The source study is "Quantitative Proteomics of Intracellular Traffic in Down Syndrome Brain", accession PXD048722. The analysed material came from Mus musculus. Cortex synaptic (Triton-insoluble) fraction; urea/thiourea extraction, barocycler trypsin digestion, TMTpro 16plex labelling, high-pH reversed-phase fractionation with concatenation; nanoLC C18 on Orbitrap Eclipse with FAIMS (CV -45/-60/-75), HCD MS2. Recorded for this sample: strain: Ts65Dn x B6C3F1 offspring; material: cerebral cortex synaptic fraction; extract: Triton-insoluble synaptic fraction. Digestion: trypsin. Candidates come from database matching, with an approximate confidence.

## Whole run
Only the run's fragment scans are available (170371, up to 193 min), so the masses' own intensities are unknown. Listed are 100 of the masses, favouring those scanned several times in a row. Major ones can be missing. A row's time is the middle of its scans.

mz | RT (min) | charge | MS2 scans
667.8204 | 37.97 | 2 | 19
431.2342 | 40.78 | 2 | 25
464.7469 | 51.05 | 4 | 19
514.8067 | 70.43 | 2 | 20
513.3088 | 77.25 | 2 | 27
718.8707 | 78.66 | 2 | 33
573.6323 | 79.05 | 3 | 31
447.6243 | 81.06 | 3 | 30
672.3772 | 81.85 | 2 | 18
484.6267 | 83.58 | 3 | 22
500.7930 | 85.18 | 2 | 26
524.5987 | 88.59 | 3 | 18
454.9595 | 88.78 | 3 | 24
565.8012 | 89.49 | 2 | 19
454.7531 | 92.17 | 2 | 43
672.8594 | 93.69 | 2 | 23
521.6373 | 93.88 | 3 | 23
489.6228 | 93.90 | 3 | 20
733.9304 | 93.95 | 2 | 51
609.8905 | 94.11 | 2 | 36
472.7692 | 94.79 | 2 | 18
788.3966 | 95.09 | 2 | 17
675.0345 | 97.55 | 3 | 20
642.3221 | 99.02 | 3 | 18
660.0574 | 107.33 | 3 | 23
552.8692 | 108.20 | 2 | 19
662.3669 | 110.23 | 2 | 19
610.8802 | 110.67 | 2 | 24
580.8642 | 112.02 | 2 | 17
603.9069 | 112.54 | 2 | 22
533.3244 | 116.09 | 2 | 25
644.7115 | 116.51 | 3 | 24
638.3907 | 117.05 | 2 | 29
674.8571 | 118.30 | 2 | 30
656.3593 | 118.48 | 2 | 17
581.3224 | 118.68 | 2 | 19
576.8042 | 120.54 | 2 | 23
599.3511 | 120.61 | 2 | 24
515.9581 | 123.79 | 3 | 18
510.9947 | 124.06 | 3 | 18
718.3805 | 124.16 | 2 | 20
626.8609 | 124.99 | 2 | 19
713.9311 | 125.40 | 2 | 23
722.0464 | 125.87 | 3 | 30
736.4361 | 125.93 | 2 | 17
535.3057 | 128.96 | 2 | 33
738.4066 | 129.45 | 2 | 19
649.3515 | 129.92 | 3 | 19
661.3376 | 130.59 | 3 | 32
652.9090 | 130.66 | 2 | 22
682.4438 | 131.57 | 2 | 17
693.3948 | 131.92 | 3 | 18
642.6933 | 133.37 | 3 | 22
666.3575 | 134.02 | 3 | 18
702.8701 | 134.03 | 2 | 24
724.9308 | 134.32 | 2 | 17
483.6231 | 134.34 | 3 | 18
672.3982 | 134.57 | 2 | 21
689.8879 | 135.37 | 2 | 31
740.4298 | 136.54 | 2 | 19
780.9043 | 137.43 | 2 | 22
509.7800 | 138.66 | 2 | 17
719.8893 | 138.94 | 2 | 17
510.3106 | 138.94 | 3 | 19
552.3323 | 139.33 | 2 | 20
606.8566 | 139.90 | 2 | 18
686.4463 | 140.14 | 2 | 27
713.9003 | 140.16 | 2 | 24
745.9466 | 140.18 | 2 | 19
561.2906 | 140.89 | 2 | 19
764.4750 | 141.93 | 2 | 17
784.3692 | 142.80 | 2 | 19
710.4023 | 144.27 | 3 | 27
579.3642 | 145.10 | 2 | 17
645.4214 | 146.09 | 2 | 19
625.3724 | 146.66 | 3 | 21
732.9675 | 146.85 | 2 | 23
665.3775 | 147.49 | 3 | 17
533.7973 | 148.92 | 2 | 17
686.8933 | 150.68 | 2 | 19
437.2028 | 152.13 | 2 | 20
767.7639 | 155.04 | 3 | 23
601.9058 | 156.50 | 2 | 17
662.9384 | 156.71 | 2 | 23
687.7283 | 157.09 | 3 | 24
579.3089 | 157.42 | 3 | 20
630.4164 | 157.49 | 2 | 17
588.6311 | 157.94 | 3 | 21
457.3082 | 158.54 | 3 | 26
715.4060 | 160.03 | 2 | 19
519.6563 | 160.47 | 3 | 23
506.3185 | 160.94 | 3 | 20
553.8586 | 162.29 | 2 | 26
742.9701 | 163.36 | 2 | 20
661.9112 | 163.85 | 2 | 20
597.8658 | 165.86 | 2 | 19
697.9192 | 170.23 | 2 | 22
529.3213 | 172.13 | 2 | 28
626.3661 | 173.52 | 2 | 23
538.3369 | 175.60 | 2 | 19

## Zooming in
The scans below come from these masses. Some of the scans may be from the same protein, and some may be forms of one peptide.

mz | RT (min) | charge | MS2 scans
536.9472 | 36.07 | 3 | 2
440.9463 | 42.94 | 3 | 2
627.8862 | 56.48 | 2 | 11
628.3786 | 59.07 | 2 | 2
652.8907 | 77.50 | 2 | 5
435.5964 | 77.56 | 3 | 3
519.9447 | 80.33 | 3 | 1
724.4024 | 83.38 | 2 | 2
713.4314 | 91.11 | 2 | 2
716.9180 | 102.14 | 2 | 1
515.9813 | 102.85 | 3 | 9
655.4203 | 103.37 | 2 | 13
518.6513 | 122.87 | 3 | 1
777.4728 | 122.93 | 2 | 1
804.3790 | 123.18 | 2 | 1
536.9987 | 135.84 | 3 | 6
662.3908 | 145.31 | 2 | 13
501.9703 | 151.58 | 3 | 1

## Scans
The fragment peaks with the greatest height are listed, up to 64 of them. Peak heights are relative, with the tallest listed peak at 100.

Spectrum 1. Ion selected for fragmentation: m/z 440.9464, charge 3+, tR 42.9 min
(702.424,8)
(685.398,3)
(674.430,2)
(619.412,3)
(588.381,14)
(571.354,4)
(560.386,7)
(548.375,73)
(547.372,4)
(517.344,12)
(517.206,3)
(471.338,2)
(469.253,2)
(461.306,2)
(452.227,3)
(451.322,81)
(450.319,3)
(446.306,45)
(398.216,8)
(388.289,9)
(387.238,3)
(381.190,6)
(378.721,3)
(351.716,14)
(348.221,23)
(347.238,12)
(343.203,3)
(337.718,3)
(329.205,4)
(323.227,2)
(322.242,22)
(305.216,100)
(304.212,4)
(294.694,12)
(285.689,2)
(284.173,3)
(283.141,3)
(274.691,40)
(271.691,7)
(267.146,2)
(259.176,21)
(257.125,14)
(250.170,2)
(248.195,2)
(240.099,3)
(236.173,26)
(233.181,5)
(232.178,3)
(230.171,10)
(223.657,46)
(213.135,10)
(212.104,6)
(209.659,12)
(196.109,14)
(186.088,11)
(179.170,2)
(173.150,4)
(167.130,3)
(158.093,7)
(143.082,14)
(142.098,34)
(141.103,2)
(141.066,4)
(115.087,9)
Ion assignments:
y(4)+++	259.176
y(2)++	274.691
tag ion	305.216
b(4)-NH3++	343.203
b(4)++	351.716
b(5)-NH3++	378.721
b(5)++	387.238
y(1)+	451.322
a(2)+	461.306
y(2)+	548.375
y(3)+	619.412
a(4)+	674.430
b(4)-NH3+	685.398
b(4)+	702.424
Peptide matches:
* [TMTpro]-SPGRAPK[TMTpro] (likely, 75%)
* something unlisted (long shot, 25%)

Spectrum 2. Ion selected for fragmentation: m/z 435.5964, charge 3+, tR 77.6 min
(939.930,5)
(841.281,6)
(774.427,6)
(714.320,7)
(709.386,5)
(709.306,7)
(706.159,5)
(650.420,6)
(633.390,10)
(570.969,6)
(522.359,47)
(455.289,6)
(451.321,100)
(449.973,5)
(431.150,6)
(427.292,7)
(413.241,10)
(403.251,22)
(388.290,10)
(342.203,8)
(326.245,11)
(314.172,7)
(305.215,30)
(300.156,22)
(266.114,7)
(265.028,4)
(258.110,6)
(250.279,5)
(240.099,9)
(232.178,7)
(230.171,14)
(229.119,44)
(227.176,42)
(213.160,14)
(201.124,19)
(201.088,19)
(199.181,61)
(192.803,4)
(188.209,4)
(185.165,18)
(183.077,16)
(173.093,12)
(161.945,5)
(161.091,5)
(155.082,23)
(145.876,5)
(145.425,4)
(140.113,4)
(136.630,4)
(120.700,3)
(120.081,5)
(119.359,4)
Ion assignments:
a(2)+	199.181
b(2)+	227.176
int(VEA)	300.156
tag ion	305.215
b(3)+	326.245
int(LVE)	342.203
int(LVEA)	413.241
a(4)+	427.292
y(1)+	451.321
b(4)+	455.289
y(2)+	522.359
y(3)-NH3+	633.390
y(3)+	650.420
Peptide matches:
* LLVEAEQAK[TMTpro] (near certain, 99%)

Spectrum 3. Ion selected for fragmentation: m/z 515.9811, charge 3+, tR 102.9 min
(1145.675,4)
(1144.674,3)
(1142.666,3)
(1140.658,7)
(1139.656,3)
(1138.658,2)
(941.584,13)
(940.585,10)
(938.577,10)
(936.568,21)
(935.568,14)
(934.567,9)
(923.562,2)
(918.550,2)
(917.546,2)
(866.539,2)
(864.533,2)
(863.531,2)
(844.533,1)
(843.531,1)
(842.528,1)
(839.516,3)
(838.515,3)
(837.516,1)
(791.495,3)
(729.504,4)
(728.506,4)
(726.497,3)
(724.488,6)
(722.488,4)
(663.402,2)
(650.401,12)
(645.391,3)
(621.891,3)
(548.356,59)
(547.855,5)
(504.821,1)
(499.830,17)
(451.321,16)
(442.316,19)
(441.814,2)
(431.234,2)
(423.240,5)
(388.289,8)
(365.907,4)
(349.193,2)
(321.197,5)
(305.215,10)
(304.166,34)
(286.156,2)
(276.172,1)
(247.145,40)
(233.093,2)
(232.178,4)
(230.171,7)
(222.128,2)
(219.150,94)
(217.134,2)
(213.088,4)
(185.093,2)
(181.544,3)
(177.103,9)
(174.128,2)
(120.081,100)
Ion assignments:
Imm-F	120.081
int(PD-CO)	185.093
int(PD)	213.088
a(2)+	219.150
b(2)+	247.145
a(3)+	276.172
b(3)-H2O+	286.156
b(3)+	304.166
tag ion	305.215
y(2)++	442.316
y(1)+	451.321
y(3)++	499.830
y(4)++	548.356
y(5)++	621.891
int(PDK[TMTpro])	645.391
y(6)++	650.401
Peptide matches:
* FVGFPDK[TMTpro]K[TMTpro] (near certain, 99%)

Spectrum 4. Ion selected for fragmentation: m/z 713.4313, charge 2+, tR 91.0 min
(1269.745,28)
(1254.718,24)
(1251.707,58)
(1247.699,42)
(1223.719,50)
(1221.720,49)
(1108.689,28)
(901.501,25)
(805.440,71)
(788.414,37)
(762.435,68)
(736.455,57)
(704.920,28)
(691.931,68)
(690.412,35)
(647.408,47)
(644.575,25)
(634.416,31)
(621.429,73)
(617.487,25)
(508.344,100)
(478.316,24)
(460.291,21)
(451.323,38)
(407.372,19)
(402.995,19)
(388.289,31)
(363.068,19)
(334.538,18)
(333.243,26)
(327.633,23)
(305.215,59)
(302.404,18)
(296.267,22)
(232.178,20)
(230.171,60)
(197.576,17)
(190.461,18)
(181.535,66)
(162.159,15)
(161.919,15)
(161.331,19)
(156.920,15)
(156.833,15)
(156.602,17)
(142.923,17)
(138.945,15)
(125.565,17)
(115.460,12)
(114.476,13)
Ion assignments:
tag ion	305.215
y(1)+	451.323
y(2)+	508.344
y(3)+	621.429
p-NH3++	704.920
b(6)+	805.440
Peptide matches:
* [TMTpro]-ATGAEALGK[TMTpro] (toss-up, 55%)
* something unlisted (toss-up, 45%)

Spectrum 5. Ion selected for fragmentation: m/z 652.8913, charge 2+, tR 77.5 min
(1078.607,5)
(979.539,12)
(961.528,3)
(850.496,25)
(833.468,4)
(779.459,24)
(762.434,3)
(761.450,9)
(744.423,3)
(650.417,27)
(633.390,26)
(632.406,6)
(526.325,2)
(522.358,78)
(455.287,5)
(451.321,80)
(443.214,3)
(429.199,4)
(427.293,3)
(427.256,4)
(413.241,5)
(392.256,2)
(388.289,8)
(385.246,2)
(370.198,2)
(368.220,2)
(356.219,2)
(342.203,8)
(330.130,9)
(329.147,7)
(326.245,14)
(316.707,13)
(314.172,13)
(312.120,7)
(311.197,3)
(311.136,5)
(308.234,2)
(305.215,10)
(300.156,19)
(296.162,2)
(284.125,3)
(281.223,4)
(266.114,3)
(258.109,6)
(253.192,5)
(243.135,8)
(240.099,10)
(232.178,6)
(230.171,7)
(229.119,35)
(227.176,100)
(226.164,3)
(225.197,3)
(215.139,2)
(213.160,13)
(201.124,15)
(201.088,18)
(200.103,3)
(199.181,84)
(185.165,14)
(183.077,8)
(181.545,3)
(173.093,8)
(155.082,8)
Same neutral mass as scan 2, in a different charge state and at about the same time. The peaks in common include that scan's b(2)+, b(3)+, b(4)+, y(1)+, y(2)+ and y(3)+.
Ion assignments:
int(EA-CO)	173.093
int(EA-H2O)	183.077
int(LV-CO)	185.165
a(2)+	199.181
int(QA)	200.103
int(EA)	201.088
int(VE-CO)	201.124
int(LV)	213.160
b(2)+	227.176
int(VE)	229.119
int(EQ-H2O)	240.099
int(EQ)	258.109
int(VEA)	300.156
tag ion	305.215
b(3)-H2O+	308.234
int(AEQ-H2O)	311.136
int(EAE-H2O)	312.120
b(3)+	326.245
int(AEQ)	329.147
int(EAE)	330.130
int(LVE)	342.203
int(LVEA)	413.241
a(4)+	427.293
int(VEAE)	429.199
y(1)+	451.321
b(4)+	455.287
y(2)+	522.358
b(5)+	526.325
y(3)-H2O+	632.406
y(3)-NH3+	633.390
y(3)+	650.417
y(4)-H2O+	761.450
y(4)-NH3+	762.434
y(4)+	779.459
y(5)-NH3+	833.468
y(5)+	850.496
y(6)-H2O+	961.528
y(6)+	979.539
y(7)+	1078.607
Peptide matches:
* LLVEAEQAK[TMTpro] (near certain, 99%)

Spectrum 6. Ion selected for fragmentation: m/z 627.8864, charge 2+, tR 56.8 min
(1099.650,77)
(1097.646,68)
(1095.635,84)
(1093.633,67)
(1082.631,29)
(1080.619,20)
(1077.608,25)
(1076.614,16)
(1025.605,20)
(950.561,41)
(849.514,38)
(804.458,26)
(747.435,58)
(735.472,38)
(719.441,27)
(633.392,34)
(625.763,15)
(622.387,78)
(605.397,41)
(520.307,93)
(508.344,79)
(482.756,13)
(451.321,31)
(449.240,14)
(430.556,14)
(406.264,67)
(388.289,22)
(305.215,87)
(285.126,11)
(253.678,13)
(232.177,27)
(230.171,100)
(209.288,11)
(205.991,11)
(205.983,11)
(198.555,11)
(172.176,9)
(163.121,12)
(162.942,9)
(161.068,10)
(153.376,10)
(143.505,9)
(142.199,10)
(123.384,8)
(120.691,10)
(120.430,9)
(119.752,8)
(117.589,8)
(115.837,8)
Ion assignments: -
Peptide matches: not identified

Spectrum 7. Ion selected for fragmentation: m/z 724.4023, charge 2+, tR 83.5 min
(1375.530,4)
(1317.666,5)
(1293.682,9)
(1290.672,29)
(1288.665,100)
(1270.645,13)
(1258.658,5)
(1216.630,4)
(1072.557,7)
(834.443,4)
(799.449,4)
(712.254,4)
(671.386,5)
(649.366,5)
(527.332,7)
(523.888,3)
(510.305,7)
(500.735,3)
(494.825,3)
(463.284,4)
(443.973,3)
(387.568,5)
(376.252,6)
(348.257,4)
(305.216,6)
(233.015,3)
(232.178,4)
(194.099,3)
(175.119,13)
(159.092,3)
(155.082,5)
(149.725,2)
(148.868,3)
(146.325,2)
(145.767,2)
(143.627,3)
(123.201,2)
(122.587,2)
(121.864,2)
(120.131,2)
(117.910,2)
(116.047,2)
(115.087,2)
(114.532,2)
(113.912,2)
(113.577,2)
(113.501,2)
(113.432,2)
Ion assignments:
Imm-W	159.092
y(1)+	175.119
tag ion	305.216
a(1)+	348.257
b(1)+	376.252
b(2)+	463.284
y(5)-NH3+	510.305
y(5)+	527.332
b(3)+	649.366
y(7)+	671.386
y(8)+	799.449
b(5)+	834.443
y(10)+	1072.557
Peptide matches:
* [TMTpro]-ASWQGSPGVVR (near certain, 99%)

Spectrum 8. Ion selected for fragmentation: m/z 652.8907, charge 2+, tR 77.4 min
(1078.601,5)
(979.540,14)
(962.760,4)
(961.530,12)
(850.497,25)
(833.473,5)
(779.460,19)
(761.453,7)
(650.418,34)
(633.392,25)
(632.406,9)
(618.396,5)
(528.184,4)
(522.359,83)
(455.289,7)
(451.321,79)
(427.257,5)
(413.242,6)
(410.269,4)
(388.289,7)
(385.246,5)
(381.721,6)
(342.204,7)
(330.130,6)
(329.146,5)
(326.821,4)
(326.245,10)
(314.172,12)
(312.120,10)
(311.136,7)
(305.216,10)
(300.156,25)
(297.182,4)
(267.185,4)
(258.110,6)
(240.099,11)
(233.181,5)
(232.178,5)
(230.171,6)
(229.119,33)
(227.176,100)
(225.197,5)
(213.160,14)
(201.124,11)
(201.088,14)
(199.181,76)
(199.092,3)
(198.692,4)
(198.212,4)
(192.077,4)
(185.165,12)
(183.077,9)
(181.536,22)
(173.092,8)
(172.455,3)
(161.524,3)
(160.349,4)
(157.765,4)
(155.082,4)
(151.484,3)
Same neutral mass as scan 2, at another charge and at about the same time. The peaks in common include scan 2's b(2)+, b(3)+, b(4)+, y(1)+, y(2)+ and y(3)+.
Ion assignments:
int(EA-CO)	173.092
int(EA-H2O)	183.077
int(LV-CO)	185.165
a(2)+	199.181
int(EA)	201.088
int(VE-CO)	201.124
int(LV)	213.160
b(2)+	227.176
int(VE)	229.119
int(EQ-H2O)	240.099
int(EQ)	258.110
int(VEA)	300.156
tag ion	305.216
int(AEQ-H2O)	311.136
int(EAE-H2O)	312.120
b(3)+	326.245
int(AEQ)	329.146
int(EAE)	330.130
int(LVE)	342.204
y(4)-NH3++	381.721
int(LVEA)	413.242
y(1)+	451.321
b(4)+	455.289
y(2)+	522.359
y(3)-H2O+	632.406
y(3)-NH3+	633.392
y(3)+	650.418
y(4)-H2O+	761.453
y(4)+	779.460
y(5)-NH3+	833.473
y(5)+	850.497
y(6)-H2O+	961.530
y(6)+	979.540
y(7)+	1078.601
Peptide matches:
* LLVEAEQAK[TMTpro] (near certain, 99%)

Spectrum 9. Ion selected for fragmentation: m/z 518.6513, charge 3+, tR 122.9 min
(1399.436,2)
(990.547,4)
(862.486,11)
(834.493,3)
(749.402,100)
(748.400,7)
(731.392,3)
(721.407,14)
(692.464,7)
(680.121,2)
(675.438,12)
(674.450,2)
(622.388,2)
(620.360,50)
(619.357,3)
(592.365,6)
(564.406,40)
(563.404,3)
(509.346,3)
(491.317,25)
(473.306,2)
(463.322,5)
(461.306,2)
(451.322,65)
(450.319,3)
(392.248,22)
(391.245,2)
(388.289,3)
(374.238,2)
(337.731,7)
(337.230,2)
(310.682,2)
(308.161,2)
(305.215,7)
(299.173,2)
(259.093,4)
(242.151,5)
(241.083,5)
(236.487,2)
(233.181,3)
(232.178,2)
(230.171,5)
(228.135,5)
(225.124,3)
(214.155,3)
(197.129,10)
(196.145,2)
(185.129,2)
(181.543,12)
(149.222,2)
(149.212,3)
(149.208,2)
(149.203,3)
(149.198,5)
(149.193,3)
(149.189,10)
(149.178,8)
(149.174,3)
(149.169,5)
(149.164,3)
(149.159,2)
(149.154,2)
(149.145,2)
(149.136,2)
Ion assignments:
int(LQ-CO)	214.155
int(EE-H2O)	241.083
int(LQ)	242.151
int(EE)	259.093
tag ion	305.215
b(1)+	392.248
y(1)+	451.322
a(2)+	463.322
b(2)-H2O+	473.306
b(2)+	491.317
y(2)+	564.406
a(3)+	592.365
b(3)+	620.360
y(3)-H2O+	674.450
y(3)-NH3+	675.438
y(3)+	692.464
a(4)+	721.407
b(4)-H2O+	731.392
b(4)+	749.402
a(5)+	834.493
b(5)+	862.486
b(6)+	990.547
Peptide matches:
* [TMTpro]-SVEELQLK[TMTpro] (near certain, 99%)

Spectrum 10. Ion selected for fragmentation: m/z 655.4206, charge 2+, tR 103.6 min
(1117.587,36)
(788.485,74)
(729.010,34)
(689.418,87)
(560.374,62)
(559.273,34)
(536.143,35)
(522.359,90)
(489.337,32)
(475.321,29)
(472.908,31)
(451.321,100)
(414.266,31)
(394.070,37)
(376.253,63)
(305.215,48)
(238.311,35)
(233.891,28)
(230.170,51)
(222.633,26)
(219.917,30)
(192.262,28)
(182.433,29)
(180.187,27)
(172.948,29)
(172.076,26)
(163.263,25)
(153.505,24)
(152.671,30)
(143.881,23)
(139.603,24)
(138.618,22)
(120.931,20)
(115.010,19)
Ion assignments:
tag ion	305.215
b(1)+	376.253
y(1)+	451.321
b(2)+	489.337
y(2)+	522.359
b(3)+	560.374
b(4)+	689.418
b(5)+	788.485
Peptide matches:
* [TMTpro]-ALAEVAK[TMTpro] (very likely, 90%)
* [TMTpro]-AIAEVAK[TMTpro] (long shot, 5%)

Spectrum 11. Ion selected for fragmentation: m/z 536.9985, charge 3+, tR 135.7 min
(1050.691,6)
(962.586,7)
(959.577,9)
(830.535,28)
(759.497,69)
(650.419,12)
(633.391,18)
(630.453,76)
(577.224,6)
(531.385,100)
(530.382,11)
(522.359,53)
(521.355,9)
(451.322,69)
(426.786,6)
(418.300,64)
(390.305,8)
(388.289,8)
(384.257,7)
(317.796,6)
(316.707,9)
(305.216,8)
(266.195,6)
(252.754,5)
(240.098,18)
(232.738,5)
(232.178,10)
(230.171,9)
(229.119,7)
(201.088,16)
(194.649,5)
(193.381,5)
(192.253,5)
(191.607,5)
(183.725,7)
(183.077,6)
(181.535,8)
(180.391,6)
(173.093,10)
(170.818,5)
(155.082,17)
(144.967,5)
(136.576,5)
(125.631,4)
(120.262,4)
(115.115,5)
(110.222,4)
Compared with scan 5, the neutral mass is about 304.21 Da heavier. Shared peaks include scan 5's y(1)+, y(2)+ and y(3)+. Shifted by that mass: scan 5's b(2)+ to 531.385, b(3)+ to 630.453, b(4)+ to 759.497, b(5)+ to 830.535.
Ion assignments:
int(EA-CO)	173.093
int(EA-H2O)	183.077
int(EA)	201.088
int(VE)	229.119
tag ion	305.216
a(1)+	390.305
b(1)+	418.300
y(1)+	451.322
y(2)+	522.359
b(2)+	531.385
b(3)+	630.453
y(3)-NH3+	633.391
y(3)+	650.419
b(4)+	759.497
b(5)+	830.535
b(6)+	959.577
Peptide matches:
* [TMTpro]-LLVEAEQAK[TMTpro] (near certain, 99%)

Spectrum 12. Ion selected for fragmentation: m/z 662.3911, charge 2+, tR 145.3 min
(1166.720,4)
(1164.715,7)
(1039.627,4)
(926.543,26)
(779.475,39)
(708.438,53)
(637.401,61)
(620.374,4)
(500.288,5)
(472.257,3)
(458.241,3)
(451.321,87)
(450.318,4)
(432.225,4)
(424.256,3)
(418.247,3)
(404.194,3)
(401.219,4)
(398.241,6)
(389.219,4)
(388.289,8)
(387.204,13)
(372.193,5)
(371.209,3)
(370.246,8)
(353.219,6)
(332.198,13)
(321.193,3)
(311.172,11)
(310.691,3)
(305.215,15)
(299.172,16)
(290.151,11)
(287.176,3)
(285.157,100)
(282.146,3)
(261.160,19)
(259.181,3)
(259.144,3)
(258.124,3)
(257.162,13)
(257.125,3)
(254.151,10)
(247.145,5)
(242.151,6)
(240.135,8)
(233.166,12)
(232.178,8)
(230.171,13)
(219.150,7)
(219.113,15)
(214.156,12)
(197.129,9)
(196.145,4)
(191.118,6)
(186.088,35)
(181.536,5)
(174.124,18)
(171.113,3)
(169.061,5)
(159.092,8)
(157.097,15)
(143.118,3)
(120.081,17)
Ion assignments:
Imm-F	120.081
b(2)+	157.097
Imm-W	159.092
int(GQ)	186.088
int(FA-CO)	191.118
int(QI-CO)	214.156
int(FA)	219.113
int(IF-CO)	233.166
int(QI)	242.151
a(3)+	257.162
int(AW)	258.124
int(IF)	261.160
b(3)+	285.157
int(FAA)	290.151
int(GQI)	299.172
tag ion	305.215
int(IFA)	332.198
a(4)+	370.246
int(QIF)	389.219
b(4)+	398.241
y(1)+	451.321
y(2)-NH3+	620.374
y(2)+	637.401
y(3)+	708.438
y(4)+	779.475
y(5)+	926.543
y(6)+	1039.627
Peptide matches:
* VGQIFAAWK[TMTpro] (very likely, 95%)

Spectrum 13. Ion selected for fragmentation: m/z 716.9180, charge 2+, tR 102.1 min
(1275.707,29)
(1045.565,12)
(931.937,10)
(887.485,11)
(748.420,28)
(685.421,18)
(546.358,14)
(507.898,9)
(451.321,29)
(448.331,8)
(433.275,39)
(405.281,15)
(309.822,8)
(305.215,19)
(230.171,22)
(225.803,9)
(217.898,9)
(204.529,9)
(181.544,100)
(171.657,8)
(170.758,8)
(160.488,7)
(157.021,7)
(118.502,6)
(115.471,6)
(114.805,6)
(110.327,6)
Ion assignments:
tag ion	305.215
a(1)+	405.281
b(1)+	433.275
y(1)+	451.321
b(2)+	546.358
y(3)+	685.421
b(4)+	748.420
y(5)+	887.485
Peptide matches:
* [TMTpro]-QLSDSFK[TMTpro] (very likely, 95%)

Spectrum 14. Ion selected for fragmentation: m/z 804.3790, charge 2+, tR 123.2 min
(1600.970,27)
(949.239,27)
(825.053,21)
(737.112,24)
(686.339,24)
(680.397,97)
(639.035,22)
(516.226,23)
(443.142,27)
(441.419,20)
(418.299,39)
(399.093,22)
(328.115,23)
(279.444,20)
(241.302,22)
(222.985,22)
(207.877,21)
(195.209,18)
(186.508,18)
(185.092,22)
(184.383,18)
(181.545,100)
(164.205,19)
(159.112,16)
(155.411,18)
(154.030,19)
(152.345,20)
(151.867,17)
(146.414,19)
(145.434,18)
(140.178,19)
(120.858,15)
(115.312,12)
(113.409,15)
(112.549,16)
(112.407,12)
Ion assignments:
b(1)+	418.299
b(3)+	680.397
Peptide matches:
* [TMTpro]-IFDPQNPDDNE (toss-up, 60%)
* something unlisted (toss-up, 40%)

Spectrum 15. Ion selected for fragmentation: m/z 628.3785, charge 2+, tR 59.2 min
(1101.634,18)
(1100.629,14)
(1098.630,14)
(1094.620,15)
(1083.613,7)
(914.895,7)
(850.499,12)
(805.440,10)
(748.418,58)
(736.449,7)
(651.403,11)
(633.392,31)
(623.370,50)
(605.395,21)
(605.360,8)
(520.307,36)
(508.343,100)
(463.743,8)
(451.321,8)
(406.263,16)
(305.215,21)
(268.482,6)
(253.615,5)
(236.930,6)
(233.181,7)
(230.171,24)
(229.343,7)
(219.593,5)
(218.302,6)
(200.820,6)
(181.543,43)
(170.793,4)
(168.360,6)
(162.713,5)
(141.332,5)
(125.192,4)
Ion assignments:
tag ion	305.215
b(1)+	406.263
y(1)+	451.321
y(2)+	508.343
y(3)-H2O+	605.360
a(4)+	605.395
y(3)+	623.370
b(4)+	633.392
b(5)+	748.418
b(6)+	805.440
y(6)+	850.499
Peptide matches:
* [TMTpro]-TLGGN[Deamidated]GK[TMTpro] (very likely, 95%)

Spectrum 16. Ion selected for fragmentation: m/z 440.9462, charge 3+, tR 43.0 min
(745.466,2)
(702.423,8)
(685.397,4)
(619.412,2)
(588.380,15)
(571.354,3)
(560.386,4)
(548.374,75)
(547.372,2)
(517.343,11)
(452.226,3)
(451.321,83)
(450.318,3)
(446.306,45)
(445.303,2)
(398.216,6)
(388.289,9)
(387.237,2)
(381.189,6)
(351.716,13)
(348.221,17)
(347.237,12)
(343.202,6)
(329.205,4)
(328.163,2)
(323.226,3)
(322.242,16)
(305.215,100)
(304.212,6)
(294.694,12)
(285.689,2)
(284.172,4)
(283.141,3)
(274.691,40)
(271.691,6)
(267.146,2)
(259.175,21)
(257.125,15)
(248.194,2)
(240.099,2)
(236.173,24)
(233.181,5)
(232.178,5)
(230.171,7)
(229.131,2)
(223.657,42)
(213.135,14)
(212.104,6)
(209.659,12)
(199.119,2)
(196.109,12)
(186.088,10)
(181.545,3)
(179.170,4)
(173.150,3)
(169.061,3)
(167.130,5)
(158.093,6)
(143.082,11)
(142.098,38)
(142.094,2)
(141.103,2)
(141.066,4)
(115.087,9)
Ion assignments:
y(4)+++	259.175
y(2)++	274.691
tag ion	305.215
b(4)-NH3++	343.202
b(4)++	351.716
b(5)++	387.237
y(1)+	451.321
y(2)+	548.374
y(3)+	619.412
b(4)-NH3+	685.397
b(4)+	702.423
Peptide matches:
* [TMTpro]-SPGRAPK[TMTpro] (likely, 75%)
* something unlisted (long shot, 25%)

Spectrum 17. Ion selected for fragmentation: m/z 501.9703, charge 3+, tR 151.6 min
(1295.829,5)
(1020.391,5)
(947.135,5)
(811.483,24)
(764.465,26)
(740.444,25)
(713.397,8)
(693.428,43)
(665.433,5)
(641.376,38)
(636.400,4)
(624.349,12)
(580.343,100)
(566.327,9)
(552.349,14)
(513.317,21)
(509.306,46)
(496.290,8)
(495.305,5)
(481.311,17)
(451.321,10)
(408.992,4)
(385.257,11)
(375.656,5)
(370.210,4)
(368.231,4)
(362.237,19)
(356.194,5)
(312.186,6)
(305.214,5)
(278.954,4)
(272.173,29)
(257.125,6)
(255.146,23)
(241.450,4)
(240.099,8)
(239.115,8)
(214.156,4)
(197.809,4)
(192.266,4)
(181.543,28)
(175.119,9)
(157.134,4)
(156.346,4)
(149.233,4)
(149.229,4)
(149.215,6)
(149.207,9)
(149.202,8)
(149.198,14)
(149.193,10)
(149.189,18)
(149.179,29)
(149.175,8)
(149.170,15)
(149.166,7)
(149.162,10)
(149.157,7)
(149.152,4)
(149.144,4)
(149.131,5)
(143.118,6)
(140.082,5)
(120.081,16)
Ion assignments:
Imm-F	120.081
y(1)+	175.119
y(2)-NH3+	255.146
int(QQ)	257.125
y(2)+	272.173
tag ion	305.214
int(VQQ)	356.194
b(1)+	362.237
y(3)-NH3+	368.231
int(QQL)	370.210
y(3)+	385.257
a(2)+	481.311
y(4)-H2O+	495.305
b(2)+	509.306
y(4)+	513.317
a(3)+	552.349
b(3)+	580.343
y(5)-NH3+	624.349
y(5)+	641.376
a(4)+	665.433
b(4)+	693.428
y(6)+	740.444
b(5)+	764.465
y(7)+	811.483
Peptide matches:
* [TMTpro]-GFALAVQQLPR (near certain, 99%)

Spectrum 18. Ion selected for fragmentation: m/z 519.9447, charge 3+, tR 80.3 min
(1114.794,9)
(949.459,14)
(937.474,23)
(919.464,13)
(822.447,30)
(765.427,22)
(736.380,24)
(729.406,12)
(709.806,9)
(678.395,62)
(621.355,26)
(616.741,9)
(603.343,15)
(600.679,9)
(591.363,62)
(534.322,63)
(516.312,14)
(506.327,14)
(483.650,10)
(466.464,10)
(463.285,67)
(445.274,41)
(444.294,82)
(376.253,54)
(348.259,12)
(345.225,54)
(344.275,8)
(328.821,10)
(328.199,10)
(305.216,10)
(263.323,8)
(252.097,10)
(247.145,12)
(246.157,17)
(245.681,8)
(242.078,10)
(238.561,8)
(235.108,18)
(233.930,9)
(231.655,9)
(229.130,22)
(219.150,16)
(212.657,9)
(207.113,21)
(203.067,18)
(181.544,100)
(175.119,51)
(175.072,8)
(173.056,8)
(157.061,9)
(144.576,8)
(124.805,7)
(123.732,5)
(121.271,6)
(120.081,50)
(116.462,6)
Ion assignments:
Imm-F	120.081
int(SS-H2O)	157.061
int(DG)	173.056
int(SS)	175.072
y(1)+	175.119
int(SD)	203.067
int(SF-CO)	207.113
int(FV-CO)	219.150
y(2)-NH3+	229.130
int(SF)	235.108
y(2)+	246.157
int(FV)	247.145
tag ion	305.216
y(3)-NH3+	328.199
y(3)+	345.225
a(1)+	348.259
b(1)+	376.253
y(4)+	444.294
b(2)-H2O+	445.274
b(2)+	463.285
a(3)+	506.327
b(3)-H2O+	516.312
b(3)+	534.322
y(5)+	591.363
b(4)-H2O+	603.343
b(4)+	621.355
y(6)+	678.395
b(5)+	736.380
y(7)+	765.427
y(8)+	822.447
y(9)-H2O+	919.464
y(9)+	937.474
b(8)-H2O+	949.459
Peptide matches:
* [TMTpro]-ASASDGSSFVVAR (near certain, 99%)

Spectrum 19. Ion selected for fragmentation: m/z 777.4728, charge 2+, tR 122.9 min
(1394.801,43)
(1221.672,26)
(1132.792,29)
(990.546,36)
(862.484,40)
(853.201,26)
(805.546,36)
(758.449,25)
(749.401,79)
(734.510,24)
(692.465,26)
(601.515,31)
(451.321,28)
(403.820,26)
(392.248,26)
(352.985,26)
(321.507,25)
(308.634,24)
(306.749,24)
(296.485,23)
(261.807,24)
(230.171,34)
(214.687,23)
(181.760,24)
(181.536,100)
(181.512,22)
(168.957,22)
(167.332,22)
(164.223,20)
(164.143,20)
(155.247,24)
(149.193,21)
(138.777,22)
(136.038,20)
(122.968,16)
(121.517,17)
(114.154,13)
Same neutral mass as scan 9, at another charge and at about the same time. The peaks in common include scan 9's b(1)+, b(4)+, b(5)+, b(6)+, y(1)+ and y(3)+.
Ion assignments:
b(1)+	392.248
y(1)+	451.321
y(3)+	692.465
b(4)+	749.401
y(4)+	805.546
b(5)+	862.484
b(6)+	990.546
Peptide matches:
* [TMTpro]-SVEELQLK[TMTpro] (very likely, 95%)

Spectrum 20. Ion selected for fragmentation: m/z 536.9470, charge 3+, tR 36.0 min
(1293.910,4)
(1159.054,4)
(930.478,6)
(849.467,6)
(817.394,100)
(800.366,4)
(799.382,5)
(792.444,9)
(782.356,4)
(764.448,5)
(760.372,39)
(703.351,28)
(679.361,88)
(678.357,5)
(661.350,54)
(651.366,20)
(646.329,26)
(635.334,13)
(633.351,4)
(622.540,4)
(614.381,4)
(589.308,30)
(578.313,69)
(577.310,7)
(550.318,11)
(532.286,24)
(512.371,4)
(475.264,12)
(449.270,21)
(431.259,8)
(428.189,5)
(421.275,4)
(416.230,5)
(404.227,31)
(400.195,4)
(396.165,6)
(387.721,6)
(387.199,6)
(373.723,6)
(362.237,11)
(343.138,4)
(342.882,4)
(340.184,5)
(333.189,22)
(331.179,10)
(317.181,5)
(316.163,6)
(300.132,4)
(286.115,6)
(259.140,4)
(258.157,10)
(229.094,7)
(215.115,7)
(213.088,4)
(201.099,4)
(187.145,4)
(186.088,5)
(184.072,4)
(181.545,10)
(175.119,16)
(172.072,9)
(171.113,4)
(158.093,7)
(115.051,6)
Ion assignments:
int(GG)	115.051
y(1)-NH3+	158.093
int(LG)	171.113
int(GGG)	172.072
y(1)+	175.119
int(GGA)	186.088
int(GGGG)	229.094
y(2)-H2O+	258.157
y(2)-NH3+	259.140
y(3)-NH3+	316.163
y(3)+	333.189
b(1)+	362.237
y(4)-NH3+	387.199
y(11)-H2O++	400.195
y(4)+	404.227
a(2)+	421.275
b(2)-H2O+	431.259
b(2)+	449.270
y(5)+	475.264
y(6)+	532.286
a(3)+	550.318
b(3)+	578.313
y(7)+	589.308
y(8)+	646.329
a(4)+	651.366
b(4)-H2O+	661.350
b(4)+	679.361
y(9)+	703.351
y(10)+	760.372
a(5)+	764.448
b(5)+	792.444
y(11)-H2O+	799.382
y(11)-NH3+	800.366
y(11)+	817.394
b(6)+	849.467
y(12)+	930.478
Peptide matches:
* [TMTpro]-GSETLGGGGGGAAGTR (near certain, 99%)

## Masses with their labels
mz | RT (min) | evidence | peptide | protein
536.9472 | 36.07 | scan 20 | [TMTpro]-GSETLGGGGGGAAGTR | Slc6a11
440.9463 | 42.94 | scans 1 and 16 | [TMTpro]-SPGRAPK[TMTpro] (uncertain) | Lbr, if the peptide is right
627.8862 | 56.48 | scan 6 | unknown | -
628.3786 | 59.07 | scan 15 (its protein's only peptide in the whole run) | [TMTpro]-TLGGN[Deamidated]GK[TMTpro] | Paral1 (rests on one peptide)
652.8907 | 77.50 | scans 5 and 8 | LLVEAEQAK[TMTpro] | Hapln1
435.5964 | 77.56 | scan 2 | LLVEAEQAK[TMTpro] | Hapln1
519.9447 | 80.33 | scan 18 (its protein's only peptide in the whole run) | [TMTpro]-ASASDGSSFVVAR | Glipr2 (rests on one peptide)
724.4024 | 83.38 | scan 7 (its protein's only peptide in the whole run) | [TMTpro]-ASWQGSPGVVR | Rln3 (rests on one peptide)
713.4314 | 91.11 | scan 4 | [TMTpro]-ATGAEALGK[TMTpro] (uncertain) | -
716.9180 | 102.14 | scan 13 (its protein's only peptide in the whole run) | [TMTpro]-QLSDSFK[TMTpro] | Ssrp1 (rests on one peptide)
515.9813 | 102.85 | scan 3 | FVGFPDK[TMTpro]K[TMTpro] | Hapln1
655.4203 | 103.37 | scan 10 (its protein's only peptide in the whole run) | [TMTpro]-ALAEVAK[TMTpro] | Itpr2 (or a close relative) (rests on one peptide)
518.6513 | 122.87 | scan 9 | [TMTpro]-SVEELQLK[TMTpro] | Clip1
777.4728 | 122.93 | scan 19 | [TMTpro]-SVEELQLK[TMTpro] | Clip1
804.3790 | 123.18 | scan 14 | [TMTpro]-IFDPQNPDDNE (uncertain) | Crkl, if the peptide is right
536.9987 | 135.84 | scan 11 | [TMTpro]-LLVEAEQAK[TMTpro] | Hapln1
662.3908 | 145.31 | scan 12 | VGQIFAAWK[TMTpro] | Hapln1 (or a close relative)
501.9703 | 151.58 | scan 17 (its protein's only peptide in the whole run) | [TMTpro]-GFALAVQQLPR | Dync2i2 (rests on one peptide)

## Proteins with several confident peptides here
- Scans 2, 3, 5, 8, 11 and 12: 3 peptides of Hyaluronan and proteoglycan link protein 1 (Hapln1, Q9QUP5). These scans cover residues 42-50, 291-299 and 336-343 of its 356 residues. 1 of the peptides could also come from a close relative.